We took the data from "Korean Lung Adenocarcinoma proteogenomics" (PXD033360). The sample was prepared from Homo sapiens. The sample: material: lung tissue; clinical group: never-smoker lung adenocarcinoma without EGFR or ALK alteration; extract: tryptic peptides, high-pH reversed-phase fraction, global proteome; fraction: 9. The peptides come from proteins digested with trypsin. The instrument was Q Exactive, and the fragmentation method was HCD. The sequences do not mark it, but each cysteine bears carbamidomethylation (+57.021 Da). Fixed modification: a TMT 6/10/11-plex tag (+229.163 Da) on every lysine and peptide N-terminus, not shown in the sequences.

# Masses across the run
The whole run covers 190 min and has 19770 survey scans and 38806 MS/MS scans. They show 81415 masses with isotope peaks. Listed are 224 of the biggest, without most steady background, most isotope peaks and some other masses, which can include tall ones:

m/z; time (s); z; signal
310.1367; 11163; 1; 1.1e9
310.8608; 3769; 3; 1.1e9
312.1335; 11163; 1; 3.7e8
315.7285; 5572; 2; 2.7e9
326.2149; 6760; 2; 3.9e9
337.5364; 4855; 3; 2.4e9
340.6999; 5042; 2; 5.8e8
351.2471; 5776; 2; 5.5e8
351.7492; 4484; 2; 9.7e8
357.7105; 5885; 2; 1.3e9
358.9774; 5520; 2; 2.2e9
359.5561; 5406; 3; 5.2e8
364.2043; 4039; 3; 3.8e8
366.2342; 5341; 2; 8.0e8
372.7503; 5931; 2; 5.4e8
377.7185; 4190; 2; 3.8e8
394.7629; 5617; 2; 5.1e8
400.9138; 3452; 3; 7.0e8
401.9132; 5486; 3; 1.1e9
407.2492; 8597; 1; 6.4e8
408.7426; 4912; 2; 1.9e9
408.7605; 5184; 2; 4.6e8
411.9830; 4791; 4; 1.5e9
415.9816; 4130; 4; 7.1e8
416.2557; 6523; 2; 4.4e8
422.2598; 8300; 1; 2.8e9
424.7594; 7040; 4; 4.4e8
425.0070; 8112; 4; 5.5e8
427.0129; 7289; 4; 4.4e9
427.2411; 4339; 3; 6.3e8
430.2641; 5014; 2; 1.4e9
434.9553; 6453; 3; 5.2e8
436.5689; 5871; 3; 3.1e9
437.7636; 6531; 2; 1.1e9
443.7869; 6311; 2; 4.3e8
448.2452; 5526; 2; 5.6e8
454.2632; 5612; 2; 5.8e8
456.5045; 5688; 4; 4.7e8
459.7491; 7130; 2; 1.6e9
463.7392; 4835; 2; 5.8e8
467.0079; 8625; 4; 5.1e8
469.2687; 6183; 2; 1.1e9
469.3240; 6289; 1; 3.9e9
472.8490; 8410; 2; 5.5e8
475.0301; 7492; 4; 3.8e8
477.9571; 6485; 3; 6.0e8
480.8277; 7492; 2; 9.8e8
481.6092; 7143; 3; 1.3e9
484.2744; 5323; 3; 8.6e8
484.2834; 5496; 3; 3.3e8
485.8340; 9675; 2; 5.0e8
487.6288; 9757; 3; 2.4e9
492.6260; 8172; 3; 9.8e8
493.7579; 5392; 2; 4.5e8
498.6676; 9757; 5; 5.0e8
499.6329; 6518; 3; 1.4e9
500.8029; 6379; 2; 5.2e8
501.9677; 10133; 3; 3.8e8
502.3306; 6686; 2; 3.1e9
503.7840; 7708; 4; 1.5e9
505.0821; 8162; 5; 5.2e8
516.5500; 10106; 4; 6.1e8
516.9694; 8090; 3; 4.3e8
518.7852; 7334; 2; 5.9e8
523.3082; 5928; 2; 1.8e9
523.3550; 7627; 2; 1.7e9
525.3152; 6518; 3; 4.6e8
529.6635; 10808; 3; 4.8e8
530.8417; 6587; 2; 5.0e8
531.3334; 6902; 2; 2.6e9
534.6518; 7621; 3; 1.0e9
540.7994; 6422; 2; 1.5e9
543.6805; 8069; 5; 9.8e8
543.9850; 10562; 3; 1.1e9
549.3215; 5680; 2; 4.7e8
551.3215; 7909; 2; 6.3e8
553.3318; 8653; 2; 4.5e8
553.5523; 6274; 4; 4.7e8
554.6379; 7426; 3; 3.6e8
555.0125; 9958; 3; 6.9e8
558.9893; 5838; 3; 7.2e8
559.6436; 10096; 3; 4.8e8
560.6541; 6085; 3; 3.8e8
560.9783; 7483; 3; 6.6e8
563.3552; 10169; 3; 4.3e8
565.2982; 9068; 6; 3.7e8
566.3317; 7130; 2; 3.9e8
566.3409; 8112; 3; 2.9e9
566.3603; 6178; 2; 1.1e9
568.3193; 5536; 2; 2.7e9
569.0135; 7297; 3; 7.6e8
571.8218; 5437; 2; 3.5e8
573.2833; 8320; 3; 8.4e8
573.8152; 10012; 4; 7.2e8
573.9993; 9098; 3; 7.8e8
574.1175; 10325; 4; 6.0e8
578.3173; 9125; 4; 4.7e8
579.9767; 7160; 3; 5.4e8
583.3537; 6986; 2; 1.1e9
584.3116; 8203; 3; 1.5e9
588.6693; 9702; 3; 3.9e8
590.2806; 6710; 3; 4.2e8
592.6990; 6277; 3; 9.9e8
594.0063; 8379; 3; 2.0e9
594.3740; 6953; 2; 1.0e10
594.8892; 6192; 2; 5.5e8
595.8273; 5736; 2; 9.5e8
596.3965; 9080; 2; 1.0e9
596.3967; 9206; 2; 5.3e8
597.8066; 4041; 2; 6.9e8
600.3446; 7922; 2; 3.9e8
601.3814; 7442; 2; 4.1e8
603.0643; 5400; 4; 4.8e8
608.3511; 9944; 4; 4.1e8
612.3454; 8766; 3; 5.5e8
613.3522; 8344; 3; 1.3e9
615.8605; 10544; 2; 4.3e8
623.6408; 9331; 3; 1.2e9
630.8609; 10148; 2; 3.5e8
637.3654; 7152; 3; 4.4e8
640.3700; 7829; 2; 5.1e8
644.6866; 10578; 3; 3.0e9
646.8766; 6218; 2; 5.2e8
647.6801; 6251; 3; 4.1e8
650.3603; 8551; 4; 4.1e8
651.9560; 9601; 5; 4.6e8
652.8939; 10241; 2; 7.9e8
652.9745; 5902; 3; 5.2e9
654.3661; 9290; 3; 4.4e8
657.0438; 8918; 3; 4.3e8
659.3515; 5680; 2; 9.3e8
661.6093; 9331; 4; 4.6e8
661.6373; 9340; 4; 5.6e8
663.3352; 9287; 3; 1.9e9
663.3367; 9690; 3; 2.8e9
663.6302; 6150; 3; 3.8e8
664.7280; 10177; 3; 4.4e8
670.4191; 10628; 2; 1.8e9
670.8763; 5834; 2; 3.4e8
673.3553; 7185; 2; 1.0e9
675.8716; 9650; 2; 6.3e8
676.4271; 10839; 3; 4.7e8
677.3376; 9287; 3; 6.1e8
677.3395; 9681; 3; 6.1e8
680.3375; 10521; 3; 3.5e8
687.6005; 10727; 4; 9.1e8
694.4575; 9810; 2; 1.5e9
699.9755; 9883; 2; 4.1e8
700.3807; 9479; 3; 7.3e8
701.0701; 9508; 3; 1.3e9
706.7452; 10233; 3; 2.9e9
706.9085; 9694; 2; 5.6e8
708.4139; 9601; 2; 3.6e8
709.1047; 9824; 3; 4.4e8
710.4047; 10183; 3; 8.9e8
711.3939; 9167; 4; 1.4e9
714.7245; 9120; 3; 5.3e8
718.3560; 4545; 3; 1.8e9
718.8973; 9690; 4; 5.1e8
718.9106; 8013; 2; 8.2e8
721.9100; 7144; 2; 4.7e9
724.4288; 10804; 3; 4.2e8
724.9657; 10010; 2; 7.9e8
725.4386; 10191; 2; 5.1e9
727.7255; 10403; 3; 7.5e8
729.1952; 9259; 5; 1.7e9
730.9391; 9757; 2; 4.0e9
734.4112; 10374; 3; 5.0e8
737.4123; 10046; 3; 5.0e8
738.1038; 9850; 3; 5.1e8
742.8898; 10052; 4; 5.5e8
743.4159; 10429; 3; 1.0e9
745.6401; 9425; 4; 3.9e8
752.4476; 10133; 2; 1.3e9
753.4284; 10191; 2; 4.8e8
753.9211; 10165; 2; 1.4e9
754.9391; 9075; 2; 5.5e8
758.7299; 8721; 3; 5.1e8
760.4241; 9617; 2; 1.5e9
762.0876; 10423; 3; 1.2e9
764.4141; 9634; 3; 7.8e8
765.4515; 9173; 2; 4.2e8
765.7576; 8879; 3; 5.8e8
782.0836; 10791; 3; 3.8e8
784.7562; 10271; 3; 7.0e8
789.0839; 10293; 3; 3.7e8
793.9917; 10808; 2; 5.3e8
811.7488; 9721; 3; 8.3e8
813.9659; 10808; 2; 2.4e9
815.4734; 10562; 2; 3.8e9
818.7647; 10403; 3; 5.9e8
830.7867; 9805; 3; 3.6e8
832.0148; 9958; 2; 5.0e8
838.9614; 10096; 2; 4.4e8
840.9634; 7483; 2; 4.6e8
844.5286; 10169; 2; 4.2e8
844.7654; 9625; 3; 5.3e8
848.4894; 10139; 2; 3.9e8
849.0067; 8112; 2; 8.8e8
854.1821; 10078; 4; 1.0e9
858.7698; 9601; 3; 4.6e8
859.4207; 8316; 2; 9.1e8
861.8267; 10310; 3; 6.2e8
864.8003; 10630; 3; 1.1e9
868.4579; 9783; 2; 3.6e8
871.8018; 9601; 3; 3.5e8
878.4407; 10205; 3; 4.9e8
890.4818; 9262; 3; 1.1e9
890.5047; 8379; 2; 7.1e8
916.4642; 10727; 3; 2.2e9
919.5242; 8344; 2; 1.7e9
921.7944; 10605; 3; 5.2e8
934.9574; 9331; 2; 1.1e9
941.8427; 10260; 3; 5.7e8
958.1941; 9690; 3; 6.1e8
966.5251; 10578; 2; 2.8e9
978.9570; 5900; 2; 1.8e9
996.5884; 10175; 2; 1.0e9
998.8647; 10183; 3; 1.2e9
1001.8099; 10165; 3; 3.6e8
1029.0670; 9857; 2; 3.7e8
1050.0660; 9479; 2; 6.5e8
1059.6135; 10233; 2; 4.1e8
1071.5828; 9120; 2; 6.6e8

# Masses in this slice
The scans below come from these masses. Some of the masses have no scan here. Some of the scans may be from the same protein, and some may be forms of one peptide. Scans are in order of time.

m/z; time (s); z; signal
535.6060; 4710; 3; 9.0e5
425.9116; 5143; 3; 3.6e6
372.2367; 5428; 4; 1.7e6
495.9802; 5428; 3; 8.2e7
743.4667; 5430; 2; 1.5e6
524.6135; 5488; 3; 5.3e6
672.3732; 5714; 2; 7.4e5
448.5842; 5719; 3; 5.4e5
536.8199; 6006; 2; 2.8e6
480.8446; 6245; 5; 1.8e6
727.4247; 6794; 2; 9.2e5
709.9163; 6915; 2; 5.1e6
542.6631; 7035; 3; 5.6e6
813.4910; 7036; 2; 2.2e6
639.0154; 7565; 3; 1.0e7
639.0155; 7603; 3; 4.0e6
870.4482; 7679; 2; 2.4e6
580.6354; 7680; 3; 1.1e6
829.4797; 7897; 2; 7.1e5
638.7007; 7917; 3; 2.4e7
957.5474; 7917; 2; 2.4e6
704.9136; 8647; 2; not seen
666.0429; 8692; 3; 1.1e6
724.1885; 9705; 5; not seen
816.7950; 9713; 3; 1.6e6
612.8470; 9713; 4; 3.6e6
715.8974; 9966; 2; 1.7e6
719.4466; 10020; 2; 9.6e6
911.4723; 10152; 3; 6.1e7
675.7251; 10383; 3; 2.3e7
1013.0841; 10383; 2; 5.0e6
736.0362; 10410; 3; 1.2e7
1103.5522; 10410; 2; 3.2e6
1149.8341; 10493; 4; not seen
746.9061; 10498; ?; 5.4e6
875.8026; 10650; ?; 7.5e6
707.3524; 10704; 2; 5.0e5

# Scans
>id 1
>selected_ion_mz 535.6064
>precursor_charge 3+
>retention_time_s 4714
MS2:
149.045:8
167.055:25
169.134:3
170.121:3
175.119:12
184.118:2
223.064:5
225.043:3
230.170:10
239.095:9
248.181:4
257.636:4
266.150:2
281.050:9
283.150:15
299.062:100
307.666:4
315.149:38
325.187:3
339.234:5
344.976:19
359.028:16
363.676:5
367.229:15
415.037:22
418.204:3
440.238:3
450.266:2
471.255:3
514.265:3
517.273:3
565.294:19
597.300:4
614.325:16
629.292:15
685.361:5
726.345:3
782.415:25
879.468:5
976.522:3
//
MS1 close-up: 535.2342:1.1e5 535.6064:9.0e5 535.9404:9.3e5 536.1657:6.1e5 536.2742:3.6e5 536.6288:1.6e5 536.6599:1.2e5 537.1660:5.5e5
Peptide call: HM(+15.99)DPPPAPVQDR
Estimated probability: 99%
Other candidates: none
Protein: Microtubule-associated protein 1B (MAP1B, P46821)
Ion assignments:
315.149,b3++
782.415,y7+
565.294,b3-CH4SO+
614.325,y5+
629.292,b3+
367.229,b1+
175.119,y1+
230.170,tag ion
879.468,y8+
685.361,y6+
339.234,a1+
363.676,b4++
257.636,b2++
307.666,y5++
597.300,y5-NH3+
726.345,b4+
325.187,PVQ internal
517.273,y4+
440.238,y8++
514.265,b2+
976.522,y9+
418.204,y3+
266.150,PPA internal
450.266,b2-CH4SO+
184.118,b1++

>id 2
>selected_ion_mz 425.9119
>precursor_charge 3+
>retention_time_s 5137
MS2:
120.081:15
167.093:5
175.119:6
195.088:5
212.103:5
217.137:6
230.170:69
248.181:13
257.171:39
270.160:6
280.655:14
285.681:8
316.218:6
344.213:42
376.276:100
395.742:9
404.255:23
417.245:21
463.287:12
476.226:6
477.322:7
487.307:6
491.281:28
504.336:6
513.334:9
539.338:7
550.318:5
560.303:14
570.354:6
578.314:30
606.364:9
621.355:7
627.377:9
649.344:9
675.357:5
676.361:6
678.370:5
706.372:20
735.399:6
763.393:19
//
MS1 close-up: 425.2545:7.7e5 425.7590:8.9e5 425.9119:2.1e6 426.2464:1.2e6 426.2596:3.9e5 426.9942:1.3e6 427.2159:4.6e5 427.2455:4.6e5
Peptide call: NFSAGGHK
Estimated probability: 99%
Other candidates: none
Protein: Non-selective voltage-gated ion channel VDAC3 (VDAC3, Q9Y277)
Ion assignments:
376.276,y1+
230.170,tag ion
344.213,b1+
257.171,y2++
578.314,b3+
491.281,b2+
706.372,b5+
763.393,b6+
120.081,F immonium
560.303,b3-H2O+
463.287,a2+
627.377,y4+
513.334,y2+
649.344,b4+
285.681,y3++
621.355,a4+
316.218,a1+
735.399,a6+
570.354,y3+
167.093,GH-CO internal
550.318,a3+
195.088,GH internal

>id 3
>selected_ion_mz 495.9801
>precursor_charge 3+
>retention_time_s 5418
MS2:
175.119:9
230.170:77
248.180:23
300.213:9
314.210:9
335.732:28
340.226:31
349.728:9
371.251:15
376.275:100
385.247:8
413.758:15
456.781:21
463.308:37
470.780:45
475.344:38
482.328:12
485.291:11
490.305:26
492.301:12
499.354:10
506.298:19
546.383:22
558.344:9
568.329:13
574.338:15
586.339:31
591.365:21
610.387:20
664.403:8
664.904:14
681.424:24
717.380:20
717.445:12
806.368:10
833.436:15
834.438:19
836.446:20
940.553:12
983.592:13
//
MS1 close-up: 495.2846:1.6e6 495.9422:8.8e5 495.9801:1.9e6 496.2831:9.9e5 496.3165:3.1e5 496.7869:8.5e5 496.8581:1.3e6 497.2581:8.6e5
Peptide call: RLQAAGNAVK
Estimated probability: 99%
Other candidates: none
Protein: Talin-1 (TLN1, Q9Y490) (or a close relative)
Ion assignments:
376.275,y1+
230.170,tag ion
470.780,b7++
475.344,y2+
490.305,p-NH3+++
681.424,b4-NH3+
546.383,y3+
610.387,b3-NH3+
506.298,b8++
413.758,b6++
940.553,b7+
482.328,b2-NH3+
717.445,y5+
499.354,b2+
314.210,b3++
349.728,b4++
385.247,b5++

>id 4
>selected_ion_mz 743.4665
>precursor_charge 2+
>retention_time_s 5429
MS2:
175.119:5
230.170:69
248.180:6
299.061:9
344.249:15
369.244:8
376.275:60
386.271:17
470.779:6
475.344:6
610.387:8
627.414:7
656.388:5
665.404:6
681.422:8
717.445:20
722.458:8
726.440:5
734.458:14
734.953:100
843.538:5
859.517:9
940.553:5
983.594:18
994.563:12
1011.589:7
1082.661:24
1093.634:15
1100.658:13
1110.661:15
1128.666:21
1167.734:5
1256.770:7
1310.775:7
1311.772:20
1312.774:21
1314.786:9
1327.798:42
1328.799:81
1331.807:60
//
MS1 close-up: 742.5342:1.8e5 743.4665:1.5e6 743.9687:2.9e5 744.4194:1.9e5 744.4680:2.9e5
Same neutral mass as scan 3, at another charge and at about the same time. Recurring here: that scan's b7+, b7++, y1+, y2+ and y5+.
Peptide call: RLQAAGNAVK
Estimated probability: 99%
Other candidates: none
Protein: Talin-1 (TLN1, Q9Y490) (or a close relative)
Ion assignments:
734.953,p-NH3++
230.170,tag ion
376.275,y1+
1082.661,a9+
717.445,y5+
983.594,a8+
386.271,b1+
1093.634,b9-NH3+
1110.661,b9+
734.458,p-H2O++
1100.658,y9+
994.563,b8-NH3+
859.517,y7+
681.422,b4-NH3+
610.387,b3-NH3+
627.414,b3+
1011.589,b8+
470.779,b7++
475.344,y2+
940.553,b7+

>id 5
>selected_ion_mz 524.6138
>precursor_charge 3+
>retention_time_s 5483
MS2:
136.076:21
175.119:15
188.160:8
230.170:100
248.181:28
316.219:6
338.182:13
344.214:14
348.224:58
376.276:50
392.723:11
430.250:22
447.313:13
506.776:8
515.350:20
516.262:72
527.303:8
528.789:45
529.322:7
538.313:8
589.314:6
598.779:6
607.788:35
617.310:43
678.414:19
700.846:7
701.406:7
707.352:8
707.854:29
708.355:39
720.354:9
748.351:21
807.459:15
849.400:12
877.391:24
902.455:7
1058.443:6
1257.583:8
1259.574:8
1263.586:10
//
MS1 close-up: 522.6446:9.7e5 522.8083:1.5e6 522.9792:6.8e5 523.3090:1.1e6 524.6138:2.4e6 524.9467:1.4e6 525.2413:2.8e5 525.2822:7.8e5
Peptide call: NGDTMEYRK
Estimated probability: 99%
Other candidates: none
Protein: Talin-1 (TLN1, Q9Y490)
Ion assignments:
230.170,tag ion
516.262,b3+
348.224,y3++
376.276,y1+
528.789,y6++
617.310,b4+
877.391,b6+
748.351,b5+
136.076,Y immonium
515.350,y2-NH3+
678.414,y3-NH3+
807.459,y4-NH3+
344.214,b1+
849.400,a6+
720.354,a5+
316.219,a1+
598.779,b8++
589.314,a4+

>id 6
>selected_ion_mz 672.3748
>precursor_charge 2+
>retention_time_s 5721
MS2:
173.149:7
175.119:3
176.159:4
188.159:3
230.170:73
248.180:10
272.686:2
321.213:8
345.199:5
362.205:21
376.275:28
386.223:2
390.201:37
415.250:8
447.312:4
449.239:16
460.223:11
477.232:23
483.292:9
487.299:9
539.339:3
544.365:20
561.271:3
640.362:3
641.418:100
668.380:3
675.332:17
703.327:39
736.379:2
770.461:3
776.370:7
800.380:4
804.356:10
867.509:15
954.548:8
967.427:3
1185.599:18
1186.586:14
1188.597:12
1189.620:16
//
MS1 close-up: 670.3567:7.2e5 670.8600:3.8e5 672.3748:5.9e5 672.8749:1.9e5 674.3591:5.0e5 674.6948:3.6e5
Peptide call: CSPEPPAK
Estimated probability: 99%
Other candidates: none
Protein: Talin-1 (TLN1, Q9Y490)
Ion assignments:
641.418,y4+
230.170,tag ion
703.327,b4+
390.201,b1+
376.275,y1+
477.232,b2+
362.205,a1+
544.365,y3+
675.332,a4+
449.239,a2+
867.509,y6+
321.213,y4++
954.548,y7+
447.312,y2+
800.380,b5+
770.461,y5+

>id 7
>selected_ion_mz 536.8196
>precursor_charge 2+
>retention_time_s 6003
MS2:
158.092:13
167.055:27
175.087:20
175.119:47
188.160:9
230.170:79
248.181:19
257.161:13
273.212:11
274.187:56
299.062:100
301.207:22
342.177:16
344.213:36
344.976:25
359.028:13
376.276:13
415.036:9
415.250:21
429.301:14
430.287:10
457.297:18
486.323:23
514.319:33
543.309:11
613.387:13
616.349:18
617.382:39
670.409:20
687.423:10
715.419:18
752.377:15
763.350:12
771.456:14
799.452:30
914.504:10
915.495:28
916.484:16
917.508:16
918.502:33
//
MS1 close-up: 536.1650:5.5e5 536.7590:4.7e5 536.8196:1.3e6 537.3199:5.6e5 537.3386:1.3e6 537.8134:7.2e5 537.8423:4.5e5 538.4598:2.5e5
Peptide call: ANVVGEVR
Estimated probability: 99%
Other candidates: none
Protein: Protein transport protein Sec16A (SEC16A, O15027)
Ion assignments:
230.170,tag ion
274.187,y2+
175.119,y1+
514.319,b3+
799.452,b6+
486.323,a3+
301.207,b1+
415.250,b2+
670.409,b5+
771.456,a6+
613.387,b4+
158.092,y1-NH3+
257.161,y2-NH3+
273.212,a1+

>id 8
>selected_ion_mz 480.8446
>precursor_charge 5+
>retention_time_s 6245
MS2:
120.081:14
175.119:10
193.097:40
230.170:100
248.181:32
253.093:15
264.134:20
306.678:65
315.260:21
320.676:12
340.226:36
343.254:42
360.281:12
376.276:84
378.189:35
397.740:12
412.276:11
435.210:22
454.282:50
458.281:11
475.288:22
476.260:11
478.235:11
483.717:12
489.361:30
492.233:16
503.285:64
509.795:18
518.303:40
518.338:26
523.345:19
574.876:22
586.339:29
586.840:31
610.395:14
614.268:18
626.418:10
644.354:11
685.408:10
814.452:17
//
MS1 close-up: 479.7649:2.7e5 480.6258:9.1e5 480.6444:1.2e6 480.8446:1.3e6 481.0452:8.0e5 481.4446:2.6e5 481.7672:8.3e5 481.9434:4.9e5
Peptide call: LCHDNNEDHQLDRFK via the M+1 peak
Estimated probability: 99%
Other candidates: none
Protein: RING finger and CHY zinc finger domain-containing protein 1 (RCHY1, Q96PM5)
Ion assignments:
230.170,tag ion
376.276,y1+
503.285,b2+
454.282,y5++
343.254,b1+
340.226,y3++
378.189,b4++
586.840,y7++
475.288,a2+
435.210,b5++
315.260,a1+
523.345,y2+
509.795,y6-NH3++
614.268,b8++
492.233,b6++
253.093,HD internal
120.081,F immonium
397.740,y4++
320.676,b3++
483.717,b6-NH3++
644.354,y8++

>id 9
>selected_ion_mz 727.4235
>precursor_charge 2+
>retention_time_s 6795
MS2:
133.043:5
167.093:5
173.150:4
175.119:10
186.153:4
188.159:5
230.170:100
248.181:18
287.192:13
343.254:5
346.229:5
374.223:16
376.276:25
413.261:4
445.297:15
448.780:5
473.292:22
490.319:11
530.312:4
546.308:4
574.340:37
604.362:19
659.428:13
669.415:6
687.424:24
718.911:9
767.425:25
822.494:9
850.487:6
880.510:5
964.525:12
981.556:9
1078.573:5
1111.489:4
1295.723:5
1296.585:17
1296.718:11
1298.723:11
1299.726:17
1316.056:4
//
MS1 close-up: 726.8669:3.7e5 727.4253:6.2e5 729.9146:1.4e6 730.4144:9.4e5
Peptide call: GSVTIYNNK
Estimated probability: 99%
Other candidates: none
Protein: ABC-type organic anion transporter ABCA8 (ABCA8, O94911)
Ion assignments:
230.170,tag ion
574.340,b4+
767.425,y4+
376.276,y1+
687.424,b5+
473.292,b3+
604.362,y3+
374.223,b2+
445.297,a3+
659.428,a5+
287.192,b1+
964.525,b7+
490.319,y2+
822.494,a6+
718.911,p-NH3++
981.556,y6+
669.415,b5-H2O+
850.487,b6+
346.229,a2+
880.510,y5+
1078.573,b8+

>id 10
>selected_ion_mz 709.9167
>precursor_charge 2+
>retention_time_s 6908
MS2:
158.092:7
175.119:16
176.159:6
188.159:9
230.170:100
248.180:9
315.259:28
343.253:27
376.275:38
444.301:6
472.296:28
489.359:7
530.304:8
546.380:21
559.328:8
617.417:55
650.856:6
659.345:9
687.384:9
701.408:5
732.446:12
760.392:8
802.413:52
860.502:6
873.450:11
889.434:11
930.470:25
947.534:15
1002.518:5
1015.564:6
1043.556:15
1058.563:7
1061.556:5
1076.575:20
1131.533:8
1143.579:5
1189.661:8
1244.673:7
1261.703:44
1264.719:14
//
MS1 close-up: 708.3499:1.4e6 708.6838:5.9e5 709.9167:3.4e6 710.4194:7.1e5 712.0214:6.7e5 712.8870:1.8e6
Peptide call: IESQDAGIK
Estimated probability: 99%
Other candidates: none
Protein: Synaptosomal-associated protein 23 (SNAP23, O00161)
Ion assignments:
230.170,tag ion
617.417,y4+
802.413,b5+
376.275,y1+
472.296,b2+
315.259,a1+
343.253,b1+
930.470,b7+
546.380,y3+
1076.575,y8+
1043.556,b8+
947.534,y7+
732.446,y5+
873.450,b6+
687.384,b4+
559.328,b3+
489.359,y2+
1058.563,y8-H2O+
860.502,y6+
444.301,a2+
1015.564,a8+
701.408,p-NH3++

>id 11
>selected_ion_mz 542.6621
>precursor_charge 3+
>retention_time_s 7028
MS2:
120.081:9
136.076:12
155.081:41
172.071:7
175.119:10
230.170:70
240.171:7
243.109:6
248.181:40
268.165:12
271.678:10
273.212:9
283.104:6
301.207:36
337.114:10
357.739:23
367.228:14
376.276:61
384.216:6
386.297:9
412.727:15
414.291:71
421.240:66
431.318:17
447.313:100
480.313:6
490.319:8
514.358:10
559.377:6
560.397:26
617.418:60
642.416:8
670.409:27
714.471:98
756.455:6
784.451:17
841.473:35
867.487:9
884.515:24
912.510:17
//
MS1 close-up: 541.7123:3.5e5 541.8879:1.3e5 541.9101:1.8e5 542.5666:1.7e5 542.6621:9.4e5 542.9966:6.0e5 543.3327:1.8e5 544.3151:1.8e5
Peptide call: ALQQNGAPGIAK
Estimated probability: 99%
Other candidates: none
Protein: Very long chain fatty acid elongase 1 (ELOVL1, Q9BW60)
Ion assignments:
447.313,y2+
714.471,y5+
414.291,b2+
230.170,tag ion
376.276,y1+
617.418,y4+
155.081,PG internal
301.207,b1+
841.473,b6+
670.409,b4+
560.397,y3+
884.515,a7+
357.739,y5++
912.510,b7+
784.451,b5+
268.165,PGI internal
514.358,a3+
386.297,a2+
273.212,a1+
642.416,a4+
172.071,NG internal
243.109,QN internal
756.455,a5+

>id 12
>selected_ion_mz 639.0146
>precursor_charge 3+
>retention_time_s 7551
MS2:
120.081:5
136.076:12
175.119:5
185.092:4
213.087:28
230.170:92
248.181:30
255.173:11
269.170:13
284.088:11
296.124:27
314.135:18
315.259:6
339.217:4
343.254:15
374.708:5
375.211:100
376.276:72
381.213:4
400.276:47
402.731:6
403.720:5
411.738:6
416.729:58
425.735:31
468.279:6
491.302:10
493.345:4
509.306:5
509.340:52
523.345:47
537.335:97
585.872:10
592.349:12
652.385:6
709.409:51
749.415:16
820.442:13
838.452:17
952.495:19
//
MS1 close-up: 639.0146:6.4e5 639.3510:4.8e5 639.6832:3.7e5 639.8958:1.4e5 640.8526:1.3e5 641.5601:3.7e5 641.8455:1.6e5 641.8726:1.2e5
Peptide call: LGHPDTLNQ(+0.98)GEFK
Estimated probability: 90%
Other candidates: LGHPDTLN(+0.98)QGEFK (10%)
Protein: Protein S100-A9 (S100A9, P06702)
Ion assignments under the best match:
375.211,b5++
537.335,b3+
230.170,tag ion
376.276,y1+
416.729,b6-H2O++
509.340,a3+
709.409,y4+
523.345,y2+
400.276,b2+
425.735,b6++
213.087,PD internal
296.124,PDT-H2O internal
952.495,y6+
314.135,PDT internal
838.452,y5+
749.415,b5+
343.254,b1+
820.442,y5-H2O+
269.170,b3++
315.259,a1+
652.385,y3+
120.081,F immonium
185.092,PD-CO internal

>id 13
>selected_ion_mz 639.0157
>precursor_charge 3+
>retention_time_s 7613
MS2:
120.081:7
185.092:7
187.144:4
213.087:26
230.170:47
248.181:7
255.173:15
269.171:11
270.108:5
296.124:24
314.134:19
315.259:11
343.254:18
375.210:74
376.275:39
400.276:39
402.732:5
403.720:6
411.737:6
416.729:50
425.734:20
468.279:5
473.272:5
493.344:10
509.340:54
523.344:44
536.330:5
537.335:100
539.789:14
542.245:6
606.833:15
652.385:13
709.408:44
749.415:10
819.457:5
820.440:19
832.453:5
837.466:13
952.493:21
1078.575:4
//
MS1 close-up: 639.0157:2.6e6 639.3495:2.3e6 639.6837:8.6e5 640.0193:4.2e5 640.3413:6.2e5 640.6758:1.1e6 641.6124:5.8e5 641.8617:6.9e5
The same precursor as scan 12. A modification may sit on another residue here, which would move the fragments between the two sites. Shared peaks include scan 12's b5+, b5++, b6++, y1+, y2+, y3+, y4+ and y6+.
Peptide call: LGHPDTLN(+0.98)QGEFK
Estimated probability: 99%
Other candidates: none
Protein: Protein S100-A9 (S100A9, P06702)
Ion assignments:
537.335,b3+
375.210,b5++
509.340,a3+
416.729,b6-H2O++
230.170,tag ion
709.408,y4+
523.344,y2+
400.276,b2+
376.275,y1+
213.087,PD internal
296.124,PDT-H2O internal
952.493,y6+
425.734,b6++
314.134,PDT internal
820.440,y5-NH3+
343.254,b1+
539.789,b8++
837.466,y5+
652.385,y3+
269.171,b3++
315.259,a1+
749.415,b5+
120.081,F immonium
185.092,PD-CO internal
542.245,PDTLN(+0.98) internal
819.457,y5-H2O+
473.272,b7-H2O++
832.453,b6-H2O+
1078.575,b8+

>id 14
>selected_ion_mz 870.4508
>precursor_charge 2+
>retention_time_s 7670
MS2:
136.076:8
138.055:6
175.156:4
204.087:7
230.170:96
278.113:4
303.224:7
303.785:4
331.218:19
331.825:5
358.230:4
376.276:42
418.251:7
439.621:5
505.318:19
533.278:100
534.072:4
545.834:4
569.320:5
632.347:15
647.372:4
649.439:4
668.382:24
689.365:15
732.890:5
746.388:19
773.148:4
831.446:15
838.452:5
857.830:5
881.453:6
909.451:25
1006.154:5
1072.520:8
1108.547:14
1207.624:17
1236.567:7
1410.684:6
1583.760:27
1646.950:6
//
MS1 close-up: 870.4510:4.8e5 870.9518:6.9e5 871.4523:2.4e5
Peptide call: TSDVGGYYYEK
Estimated probability: 99%
Other candidates: none
Protein: Microtubule-associated protein 1B (MAP1B, P46821)
Ion assignments:
533.278,b3+
230.170,tag ion
376.276,y1+
909.451,b7+
668.382,y3+
505.318,y2+
746.388,b6+
331.218,b1+
1207.624,y8+
689.365,b5+
632.347,b4+
831.446,y4+
1108.547,y7+
136.076,Y immonium
1072.520,b8+
303.224,a1+
418.251,b2+
881.453,a7+
278.113,GGY internal

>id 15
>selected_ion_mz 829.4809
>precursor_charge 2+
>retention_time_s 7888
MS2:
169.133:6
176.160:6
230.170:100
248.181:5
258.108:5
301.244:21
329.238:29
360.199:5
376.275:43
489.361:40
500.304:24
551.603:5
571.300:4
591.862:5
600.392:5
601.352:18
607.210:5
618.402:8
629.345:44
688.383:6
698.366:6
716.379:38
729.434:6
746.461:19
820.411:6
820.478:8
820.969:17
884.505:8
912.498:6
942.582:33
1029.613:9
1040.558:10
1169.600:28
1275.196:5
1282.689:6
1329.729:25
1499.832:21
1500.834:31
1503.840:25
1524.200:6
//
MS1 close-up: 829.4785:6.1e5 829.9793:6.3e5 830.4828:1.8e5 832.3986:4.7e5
Peptide call: VGNESPVQELK
Estimated probability: 99%
Other candidates: none
Protein: WD repeat-containing protein 44 (WDR44, Q5JSH3)
Ion assignments:
230.170,tag ion
629.345,b4+
376.275,y1+
489.361,y2+
716.379,b5+
942.582,y6+
329.238,b1+
1169.600,b9+
1329.729,y10+
500.304,b3+
301.244,a1+
746.461,y4+
601.352,a4+
820.969,p-NH3++
1040.558,b8+
1029.613,y7+
618.402,y3+
820.478,p-H2O++
884.505,a7+
1282.689,b10+
912.498,b7+
688.383,a5+
698.366,b5-H2O+
729.434,y4-NH3+
600.392,y3-H2O+
258.108,QE internal

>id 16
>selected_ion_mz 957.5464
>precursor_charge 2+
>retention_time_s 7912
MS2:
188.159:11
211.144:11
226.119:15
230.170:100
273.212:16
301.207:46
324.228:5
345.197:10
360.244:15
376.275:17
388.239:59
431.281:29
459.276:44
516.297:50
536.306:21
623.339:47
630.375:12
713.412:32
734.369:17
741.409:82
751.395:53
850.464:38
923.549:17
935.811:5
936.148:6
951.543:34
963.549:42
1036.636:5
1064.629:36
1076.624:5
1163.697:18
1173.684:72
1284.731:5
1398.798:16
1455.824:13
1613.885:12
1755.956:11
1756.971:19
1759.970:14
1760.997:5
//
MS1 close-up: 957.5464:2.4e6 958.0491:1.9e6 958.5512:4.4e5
Peptide call: ASAGPQPLLVQSCK
Estimated probability: 99%
Other candidates: none
Protein: Talin-1 (TLN1, Q9Y490)
Ion assignments:
230.170,tag ion
741.409,b6+
1173.684,y8+
388.239,b2+
751.395,y4+
516.297,b4+
623.339,y3+
301.207,b1+
459.276,b3+
963.549,y6+
850.464,y5+
1064.629,b9+
951.543,b8+
713.412,a6+
431.281,a3+
536.306,y2+
1163.697,b10+
734.369,y4-NH3+
923.549,a8+
376.275,y1+
273.212,a1+
1398.798,y10+
226.119,PQ internal
360.244,a2+
1455.824,y11+
1613.885,y13+
211.144,PL internal
1036.636,a9+
1076.624,y7+
324.228,PLL internal

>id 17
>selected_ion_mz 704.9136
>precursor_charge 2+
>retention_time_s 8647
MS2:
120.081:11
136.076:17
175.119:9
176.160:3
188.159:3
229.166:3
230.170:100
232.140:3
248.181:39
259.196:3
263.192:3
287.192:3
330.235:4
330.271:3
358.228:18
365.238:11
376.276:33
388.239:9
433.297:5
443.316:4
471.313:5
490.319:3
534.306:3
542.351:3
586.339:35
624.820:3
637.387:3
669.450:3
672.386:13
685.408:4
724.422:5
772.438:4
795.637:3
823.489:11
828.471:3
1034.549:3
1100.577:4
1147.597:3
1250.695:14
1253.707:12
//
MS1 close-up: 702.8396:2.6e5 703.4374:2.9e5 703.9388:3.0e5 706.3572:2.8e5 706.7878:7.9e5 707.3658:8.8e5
Peptide call: GALDVSFNK
Estimated probability: 99%
Other candidates: none
Protein: COP9 signalosome complex subunit 8 (COPS8, Q99627)
Ion assignments:
230.170,tag ion
586.339,b4+
376.276,y1+
358.228,b2+
823.489,y5+
120.081,F immonium
471.313,b3+
724.422,y4+
330.235,a2+
772.438,b6+
685.408,b5+
443.316,a3+
490.319,y2+
259.196,a1+
287.192,b1+
637.387,y3+

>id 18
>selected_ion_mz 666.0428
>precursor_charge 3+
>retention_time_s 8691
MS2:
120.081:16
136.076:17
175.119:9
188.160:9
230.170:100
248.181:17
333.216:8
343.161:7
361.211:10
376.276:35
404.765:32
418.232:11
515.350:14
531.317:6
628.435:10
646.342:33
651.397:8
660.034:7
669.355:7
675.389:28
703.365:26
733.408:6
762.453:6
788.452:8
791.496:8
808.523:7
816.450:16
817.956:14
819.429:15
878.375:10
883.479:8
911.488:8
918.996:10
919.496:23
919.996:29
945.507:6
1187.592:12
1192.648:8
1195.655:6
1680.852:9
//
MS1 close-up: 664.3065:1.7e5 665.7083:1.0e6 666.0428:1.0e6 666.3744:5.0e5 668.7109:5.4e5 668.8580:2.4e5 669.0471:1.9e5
Peptide call: MGLDGLQQDYIRK via the M+1 peak
Estimated probability: 99%
Other candidates: none
Protein: Calcium-transporting ATPase type 2C member 1 (ATP2C1, P98194)
Ion assignments:
230.170,tag ion
376.276,y1+
646.342,b4+
404.765,y4++
675.389,y9++
703.365,b5+
136.076,Y immonium
816.450,b6+
817.956,y12++
515.350,y2-NH3+
1187.592,b9+
418.232,b2+
361.211,b1+
628.435,y3-NH3+
333.216,a1+
788.452,a6+
791.496,y4-NH3+
808.523,y4+
343.161,GLDG internal
660.034,p-NH3+++
531.317,b3+

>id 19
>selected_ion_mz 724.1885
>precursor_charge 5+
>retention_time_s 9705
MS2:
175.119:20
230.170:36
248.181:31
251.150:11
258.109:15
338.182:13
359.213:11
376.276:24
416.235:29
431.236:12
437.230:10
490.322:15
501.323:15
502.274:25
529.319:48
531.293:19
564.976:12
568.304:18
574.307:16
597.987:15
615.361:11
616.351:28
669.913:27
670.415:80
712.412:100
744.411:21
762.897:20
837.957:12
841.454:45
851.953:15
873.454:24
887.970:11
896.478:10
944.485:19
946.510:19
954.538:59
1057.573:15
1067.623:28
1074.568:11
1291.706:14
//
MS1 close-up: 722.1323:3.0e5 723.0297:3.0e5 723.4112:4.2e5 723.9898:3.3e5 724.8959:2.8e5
Peptide call: EGISQEALHTQM(+15.99)LTAVQEISHLIEPLANAAR via the M+1 peak
Estimated probability: 98%
Other candidates: none
Protein: Talin-1 (TLN1, Q9Y490)
Ion assignments:
712.412,y7+
954.538,y9+
529.319,b3+
841.454,y8+
230.170,tag ion
416.235,b2+
616.351,b4+
1067.623,y10+
502.274,y5+
873.454,b6+
744.411,b5+
175.119,y1+
944.485,b7+
1057.573,b8+
258.109,QE internal
501.323,a3+
1291.706,y12+
338.182,ISH internal
431.236,y4+
359.213,b1+
615.361,y6+
251.150,LH internal

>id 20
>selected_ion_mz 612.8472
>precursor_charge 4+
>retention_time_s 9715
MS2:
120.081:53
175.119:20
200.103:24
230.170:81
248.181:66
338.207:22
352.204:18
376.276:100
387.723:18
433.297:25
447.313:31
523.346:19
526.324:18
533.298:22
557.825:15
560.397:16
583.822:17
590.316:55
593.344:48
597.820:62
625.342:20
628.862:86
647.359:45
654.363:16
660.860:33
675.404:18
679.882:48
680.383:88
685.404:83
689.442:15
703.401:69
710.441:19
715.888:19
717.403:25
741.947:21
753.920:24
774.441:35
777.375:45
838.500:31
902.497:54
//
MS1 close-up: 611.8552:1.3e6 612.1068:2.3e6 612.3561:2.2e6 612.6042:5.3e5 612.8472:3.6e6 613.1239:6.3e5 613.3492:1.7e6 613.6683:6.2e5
Peptide call: M(+15.99)VGGIAQIIAAQEEM(+15.99)LRK
Estimated probability: 99%
Other candidates: none
Protein: Talin-1 (TLN1, Q9Y490)
Ion assignments:
376.276,y1+
628.862,y9-CH4SO++
685.404,y10-CH4SO++
230.170,tag ion
703.401,b5+
590.316,b4+
902.497,b7+
593.344,y8-CH4SO++
774.441,b6+
660.860,y9++
838.500,b7-CH4SO+
717.403,y10++
533.298,b3+
625.342,y8++
710.441,b6-CH4SO+
675.404,a5+

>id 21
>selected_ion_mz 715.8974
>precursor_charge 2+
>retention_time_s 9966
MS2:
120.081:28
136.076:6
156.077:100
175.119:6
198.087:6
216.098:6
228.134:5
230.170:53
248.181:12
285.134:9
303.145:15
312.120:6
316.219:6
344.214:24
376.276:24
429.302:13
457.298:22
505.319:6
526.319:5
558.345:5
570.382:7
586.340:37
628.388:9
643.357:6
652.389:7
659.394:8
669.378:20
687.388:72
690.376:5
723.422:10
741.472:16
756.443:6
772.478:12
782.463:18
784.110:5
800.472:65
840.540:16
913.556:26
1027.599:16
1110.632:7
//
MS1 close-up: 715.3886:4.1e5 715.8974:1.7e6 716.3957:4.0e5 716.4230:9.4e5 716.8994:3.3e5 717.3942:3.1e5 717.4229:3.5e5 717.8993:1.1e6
Peptide call: NIETIINTFH
Estimated probability: 99%
Other candidates: none
Protein: Protein S100-A9 (S100A9, P06702)
Ion assignments:
156.077,y1+
687.388,b4+
800.472,b5+
230.170,tag ion
586.340,b3+
120.081,F immonium
913.556,b6+
344.214,b1+
457.298,b2+
669.378,b4-H2O+
782.463,b5-H2O+
1027.599,b7+
303.145,y2+
429.302,a2+
772.478,a5+
285.134,y2-H2O+
659.394,a4+
1110.632,b8-H2O+
216.098,NT internal
316.219,a1+
198.087,NT-H2O internal
228.134,IN internal
558.345,a3+

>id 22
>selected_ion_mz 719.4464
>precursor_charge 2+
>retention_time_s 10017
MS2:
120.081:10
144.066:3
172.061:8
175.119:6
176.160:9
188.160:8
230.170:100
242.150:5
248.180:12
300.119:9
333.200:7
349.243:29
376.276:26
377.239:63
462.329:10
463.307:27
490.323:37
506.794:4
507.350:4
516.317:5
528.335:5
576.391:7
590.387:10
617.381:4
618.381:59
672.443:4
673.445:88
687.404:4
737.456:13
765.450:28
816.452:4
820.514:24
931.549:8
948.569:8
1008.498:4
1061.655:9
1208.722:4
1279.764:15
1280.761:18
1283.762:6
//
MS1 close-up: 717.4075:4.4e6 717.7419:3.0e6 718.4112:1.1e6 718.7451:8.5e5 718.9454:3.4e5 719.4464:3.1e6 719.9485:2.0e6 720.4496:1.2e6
Peptide call: FIQFPLSK
Estimated probability: 99%
Other candidates: none
Protein: Beta-1,3-galactosyl-O-glycosyl-glycoprotein beta-1,6-N-acetylglucosaminyltransferase 3 (GCNT3, O95395)
Ion assignments:
230.170,tag ion
673.445,y4+
377.239,b1+
618.381,b3+
490.323,b2+
349.243,a1+
765.450,b4+
463.307,y2+
376.276,y1+
820.514,y5+
737.456,a4+
590.387,a3+
462.329,a2+
120.081,F immonium
1061.655,y7+
948.569,y6+
931.549,y6-NH3+
576.391,y3+
242.150,IQ internal

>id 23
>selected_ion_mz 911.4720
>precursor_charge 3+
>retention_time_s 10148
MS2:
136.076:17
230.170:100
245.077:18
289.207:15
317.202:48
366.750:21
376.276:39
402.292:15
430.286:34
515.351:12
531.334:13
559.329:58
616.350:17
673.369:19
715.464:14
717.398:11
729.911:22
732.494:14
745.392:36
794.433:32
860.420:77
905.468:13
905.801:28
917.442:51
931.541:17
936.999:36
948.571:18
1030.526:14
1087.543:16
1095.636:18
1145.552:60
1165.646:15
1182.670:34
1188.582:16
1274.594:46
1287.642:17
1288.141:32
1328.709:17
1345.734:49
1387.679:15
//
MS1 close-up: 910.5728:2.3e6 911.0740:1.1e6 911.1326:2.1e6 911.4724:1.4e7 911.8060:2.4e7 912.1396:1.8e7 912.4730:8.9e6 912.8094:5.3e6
Peptide call: SLEGEDGLDEIYSFSESLRK
Estimated probability: 99%
Other candidates: none
Protein: X-ray repair cross-complementing protein 5 (XRCC5, P13010)
Ion assignments:
230.170,tag ion
860.420,b6+
1145.552,b9+
559.329,b3+
917.442,b7+
1345.734,y9+
317.202,b1+
1274.594,b10+
376.276,y1+
745.392,b5+
936.999,y14++
1182.670,y8+
430.286,b2+
794.433,y11++
905.801,p-NH3+++
729.911,y10++
366.750,y4++
673.369,y9++
245.077,ED internal
948.571,y6+
1095.636,y7+
1328.709,y9-NH3+
931.541,y6-NH3+
136.076,Y immonium
616.350,b4+
1087.543,y17++
1165.646,y8-NH3+
289.207,a1+
402.292,a2+
1387.679,b11+
715.464,y4-NH3+
732.494,y4+
1030.526,b8+
531.334,a3+
905.468,p-H2O+++
515.351,y2-NH3+
717.398,a5+

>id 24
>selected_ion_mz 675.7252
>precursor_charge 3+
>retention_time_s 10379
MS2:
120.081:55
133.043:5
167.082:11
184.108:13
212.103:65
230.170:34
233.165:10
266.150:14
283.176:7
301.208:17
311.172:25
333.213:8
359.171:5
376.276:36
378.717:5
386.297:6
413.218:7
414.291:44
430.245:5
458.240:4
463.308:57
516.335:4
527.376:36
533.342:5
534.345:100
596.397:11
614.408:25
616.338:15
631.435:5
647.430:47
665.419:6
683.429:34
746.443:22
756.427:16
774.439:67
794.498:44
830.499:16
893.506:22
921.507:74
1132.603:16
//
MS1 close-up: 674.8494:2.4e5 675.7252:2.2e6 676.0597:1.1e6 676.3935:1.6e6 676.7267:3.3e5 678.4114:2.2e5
Peptide call: AIISCFPNVFIASK
Estimated probability: 99%
Other candidates: none
Protein: Beta-1,3-galactosyl-O-glycosyl-glycoprotein beta-1,6-N-acetylglucosaminyltransferase 3 (GCNT3, O95395)
Ion assignments:
534.345,y3+
921.507,b6+
774.439,b5+
212.103,PN internal
463.308,y2+
120.081,F immonium
647.430,y4+
414.291,b2+
794.498,y5+
527.376,b3+
376.276,y1+
230.170,tag ion
311.172,PNV internal
614.408,b4+
893.506,a6+
746.443,a5+
301.208,b1+
756.427,b5-H2O+
1132.603,b8+
184.108,PN-CO internal
596.397,b4-H2O+
386.297,a2+
359.171,FPN internal
133.043,C(cam) immonium
516.335,y3-H2O+
458.240,FPNV internal

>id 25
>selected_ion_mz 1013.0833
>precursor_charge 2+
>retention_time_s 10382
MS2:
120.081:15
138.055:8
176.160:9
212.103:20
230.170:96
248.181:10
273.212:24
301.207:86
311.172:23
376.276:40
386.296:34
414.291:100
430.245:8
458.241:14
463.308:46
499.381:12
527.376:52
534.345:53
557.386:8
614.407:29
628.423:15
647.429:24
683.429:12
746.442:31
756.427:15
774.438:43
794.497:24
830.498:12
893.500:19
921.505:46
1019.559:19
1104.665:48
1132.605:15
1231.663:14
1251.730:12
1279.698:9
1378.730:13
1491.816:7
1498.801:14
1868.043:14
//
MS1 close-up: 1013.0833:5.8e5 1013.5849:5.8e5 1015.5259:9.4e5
The same neutral mass as scan 24, in a different charge state and at about the same time. Recurring here: scan 24's b5+, b6+, b8+, y1+, y2+, y3+, y4+ and y5+.
Peptide call: AIISCFPNVFIASK
Estimated probability: 99%
Other candidates: none
Protein: Beta-1,3-galactosyl-O-glycosyl-glycoprotein beta-1,6-N-acetylglucosaminyltransferase 3 (GCNT3, O95395)
Ion assignments:
414.291,b2+
230.170,tag ion
301.207,b1+
534.345,y3+
527.376,b3+
1104.665,y8+
921.505,b6+
463.308,y2+
774.438,b5+
376.276,y1+
386.296,a2+
746.442,a5+
614.407,b4+
794.497,y5+
647.429,y4+
273.212,a1+
311.172,PNV internal
212.103,PN internal
756.427,b5-H2O+
1132.605,b8+
120.081,F immonium
1498.801,y11+
1231.663,b9+
458.241,FPNV internal
1378.730,b10+
1251.730,y9+
499.381,a3+
1491.816,b11+

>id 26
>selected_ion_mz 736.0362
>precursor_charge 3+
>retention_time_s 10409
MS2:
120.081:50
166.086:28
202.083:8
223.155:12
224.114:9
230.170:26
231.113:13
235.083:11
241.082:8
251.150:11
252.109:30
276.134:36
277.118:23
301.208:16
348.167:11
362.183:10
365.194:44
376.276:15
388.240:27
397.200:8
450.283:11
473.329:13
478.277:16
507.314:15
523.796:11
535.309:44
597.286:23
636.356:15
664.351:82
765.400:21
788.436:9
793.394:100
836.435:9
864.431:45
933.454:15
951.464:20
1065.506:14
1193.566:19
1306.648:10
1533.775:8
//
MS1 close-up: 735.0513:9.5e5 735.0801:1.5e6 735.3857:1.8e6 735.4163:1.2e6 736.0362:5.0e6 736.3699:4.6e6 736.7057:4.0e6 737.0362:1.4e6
Peptide call: ASFEEASNQLINHIEQF
Estimated probability: 99%
Other candidates: none
Protein: X-ray repair cross-complementing protein 5 (XRCC5, P13010)
Ion assignments:
793.394,b5+
664.351,b4+
120.081,F immonium
864.431,b6+
535.309,b3+
365.194,INH internal
276.134,y2-H2O+
252.109,NH internal
166.086,y1+
388.240,b2+
230.170,tag ion
277.118,y2-NH3+
765.400,a5+
951.464,b7+
1193.566,b9+
301.208,b1+
478.277,LINH internal
933.454,b7-H2O+
507.314,a3+
636.356,a4+
1065.506,b8+
223.155,HI-CO internal
251.150,HI internal
1306.648,b10+
836.435,a6+
224.114,NH-CO internal
202.083,SN internal
1533.775,b12+

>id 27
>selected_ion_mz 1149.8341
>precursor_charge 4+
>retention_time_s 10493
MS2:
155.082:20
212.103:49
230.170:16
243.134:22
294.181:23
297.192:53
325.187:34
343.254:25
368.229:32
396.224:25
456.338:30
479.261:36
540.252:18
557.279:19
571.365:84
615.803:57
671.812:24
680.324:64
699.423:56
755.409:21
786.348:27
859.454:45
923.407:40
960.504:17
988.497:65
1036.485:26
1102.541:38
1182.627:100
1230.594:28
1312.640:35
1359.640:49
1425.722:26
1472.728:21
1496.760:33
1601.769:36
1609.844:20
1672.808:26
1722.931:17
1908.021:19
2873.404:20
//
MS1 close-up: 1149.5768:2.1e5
Peptide call: LLDQCENQELEAPGGIATPPVYGQLLALYLLHNDM(+15.99)NNAR
Estimated probability: 90%
Other candidates: none
Protein: COP9 signalosome complex subunit 8 (COPS8, Q99627)
Ion assignments:
571.365,b3+
988.497,b6+
699.423,b4+
212.103,PGG internal
1359.640,b9+
859.454,b5+
923.407,y8-CH4SO+
1102.541,b7+
1601.769,b11+
1312.640,y11-CH4SO+
325.187,PGGI internal
1496.760,y13-CH4SO+
456.338,b2+
1230.594,b8+
786.348,y7-CH4SO+
1425.722,y12-CH4SO+
1036.485,y9-CH4SO+
1672.808,b12+
343.254,b1+
396.224,PGGIA internal
294.181,PPV internal
1472.728,b10+
1609.844,y14-CH4SO+
557.279,y5-CH4SO+
960.504,a6+
1722.931,y15-CH4SO+
230.170,tag ion

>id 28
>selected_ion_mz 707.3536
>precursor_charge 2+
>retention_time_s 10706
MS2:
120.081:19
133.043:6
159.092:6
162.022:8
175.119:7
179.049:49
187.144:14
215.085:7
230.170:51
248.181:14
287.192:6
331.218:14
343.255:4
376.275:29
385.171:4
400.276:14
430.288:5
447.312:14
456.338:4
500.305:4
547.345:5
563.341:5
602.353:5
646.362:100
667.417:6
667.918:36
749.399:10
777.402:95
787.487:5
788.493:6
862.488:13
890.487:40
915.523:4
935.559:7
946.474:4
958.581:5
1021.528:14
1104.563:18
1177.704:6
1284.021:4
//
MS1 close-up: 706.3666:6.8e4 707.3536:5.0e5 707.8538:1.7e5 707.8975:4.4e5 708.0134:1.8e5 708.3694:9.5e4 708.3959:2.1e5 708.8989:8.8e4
Peptide call: TVTDMLMTIC
Estimated probability: 99%
Other candidates: none
Protein: Talin-1 (TLN1, Q9Y490)
Ion assignments:
646.362,b4+
777.402,b5+
230.170,tag ion
179.049,y1+
890.487,b6+
1104.563,b8-H2O+
331.218,b1+
1021.528,b7+
862.488,a6+
133.043,C(cam) immonium
430.288,b2+

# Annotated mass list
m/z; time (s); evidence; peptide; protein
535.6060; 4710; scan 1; HM(+15.99)DPPPAPVQDR; MAP1B
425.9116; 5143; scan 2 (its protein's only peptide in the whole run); NFSAGGHK; VDAC3 (rests on one peptide)
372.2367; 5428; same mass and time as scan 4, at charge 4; RLQAAGNAVK; TLN1 (or a close relative)
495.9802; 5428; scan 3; RLQAAGNAVK; TLN1 (or a close relative)
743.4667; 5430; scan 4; RLQAAGNAVK; TLN1 (or a close relative)
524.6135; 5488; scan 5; NGDTMEYRK; TLN1
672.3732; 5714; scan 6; CSPEPPAK; TLN1
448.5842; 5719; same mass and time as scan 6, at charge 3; CSPEPPAK; TLN1
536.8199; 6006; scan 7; ANVVGEVR; SEC16A
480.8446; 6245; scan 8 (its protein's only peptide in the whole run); LCHDNNEDHQLDRFK via the M+1 peak; RCHY1 (rests on one peptide)
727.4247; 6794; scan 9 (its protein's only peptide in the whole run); GSVTIYNNK; ABCA8 (rests on one peptide)
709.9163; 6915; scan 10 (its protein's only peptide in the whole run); IESQDAGIK; SNAP23 (rests on one peptide)
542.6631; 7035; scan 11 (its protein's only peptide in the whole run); ALQQNGAPGIAK; ELOVL1 (rests on one peptide)
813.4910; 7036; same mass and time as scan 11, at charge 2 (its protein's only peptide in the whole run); ALQQNGAPGIAK; ELOVL1 (rests on one peptide)
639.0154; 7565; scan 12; LGHPDTLNQ(+0.98)GEFK (site uncertain); S100A9
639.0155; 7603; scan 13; LGHPDTLN(+0.98)QGEFK; S100A9
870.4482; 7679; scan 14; TSDVGGYYYEK; MAP1B
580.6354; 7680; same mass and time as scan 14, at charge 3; TSDVGGYYYEK; MAP1B
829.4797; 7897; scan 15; VGNESPVQELK; WDR44
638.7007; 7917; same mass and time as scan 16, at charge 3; ASAGPQPLLVQSCK; TLN1
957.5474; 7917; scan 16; ASAGPQPLLVQSCK; TLN1
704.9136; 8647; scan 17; GALDVSFNK; COPS8
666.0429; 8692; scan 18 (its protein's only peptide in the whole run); MGLDGLQQDYIRK via the M+1 peak; ATP2C1 (rests on one peptide)
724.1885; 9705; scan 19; EGISQEALHTQM(+15.99)LTAVQEISHLIEPLANAAR via the M+1 peak; TLN1
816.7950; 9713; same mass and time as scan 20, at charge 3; M(+15.99)VGGIAQIIAAQEEM(+15.99)LRK; TLN1
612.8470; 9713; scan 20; M(+15.99)VGGIAQIIAAQEEM(+15.99)LRK; TLN1
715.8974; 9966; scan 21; NIETIINTFH; S100A9
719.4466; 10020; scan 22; FIQFPLSK; GCNT3
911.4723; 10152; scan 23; SLEGEDGLDEIYSFSESLRK; XRCC5
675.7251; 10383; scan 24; AIISCFPNVFIASK; GCNT3
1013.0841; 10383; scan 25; AIISCFPNVFIASK; GCNT3
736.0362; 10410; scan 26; ASFEEASNQLINHIEQF; XRCC5
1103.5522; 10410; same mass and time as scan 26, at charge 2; ASFEEASNQLINHIEQF; XRCC5
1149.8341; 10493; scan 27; LLDQCENQELEAPGGIATPPVYGQLLALYLLHNDM(+15.99)NNAR; COPS8
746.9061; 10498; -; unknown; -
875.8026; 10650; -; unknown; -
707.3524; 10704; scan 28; TVTDMLMTIC; TLN1

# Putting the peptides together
- Scans 1 and 14: 2 peptides of Microtubule-associated protein 1B (MAP1B, P46821). These scans cover residues 1898-1908 and 2197-2208 of its 2468 residues.
- Scans 3, 4, 5, 6, 16, 19, 20 and 28: 7 peptides of Talin-1 (TLN1, Q9Y490). These scans cover residues 75-83, 107-116, 944-957, 1691-1721, 2161-2168, 2455-2464 and 2494-2511 of its 2541 residues. 1 of the peptides could also come from a close relative.
- Scans 12, 13 and 21: 2 peptides of Protein S100-A9 (S100A9, P06702). These scans cover residues 11-20 and 26-38 of its 114 residues.
- Scans 17 and 27: 2 peptides of COP9 signalosome complex subunit 8 (COPS8, Q99627). These scans cover residues 16-54 and 170-178 of its 209 residues.
- Scans 22, 24 and 25: 2 peptides of Beta-1,3-galactosyl-O-glycosyl-glycoprotein beta-1,6-N-acetylglucosaminyltransferase 3 (GCNT3, O95395). These scans cover residues 119-126 and 178-191 of its 438 residues.
- Scans 23 and 26: 2 peptides of X-ray repair cross-complementing protein 5 (XRCC5, P13010). These scans cover residues 214-233 and 607-623 of its 732 residues.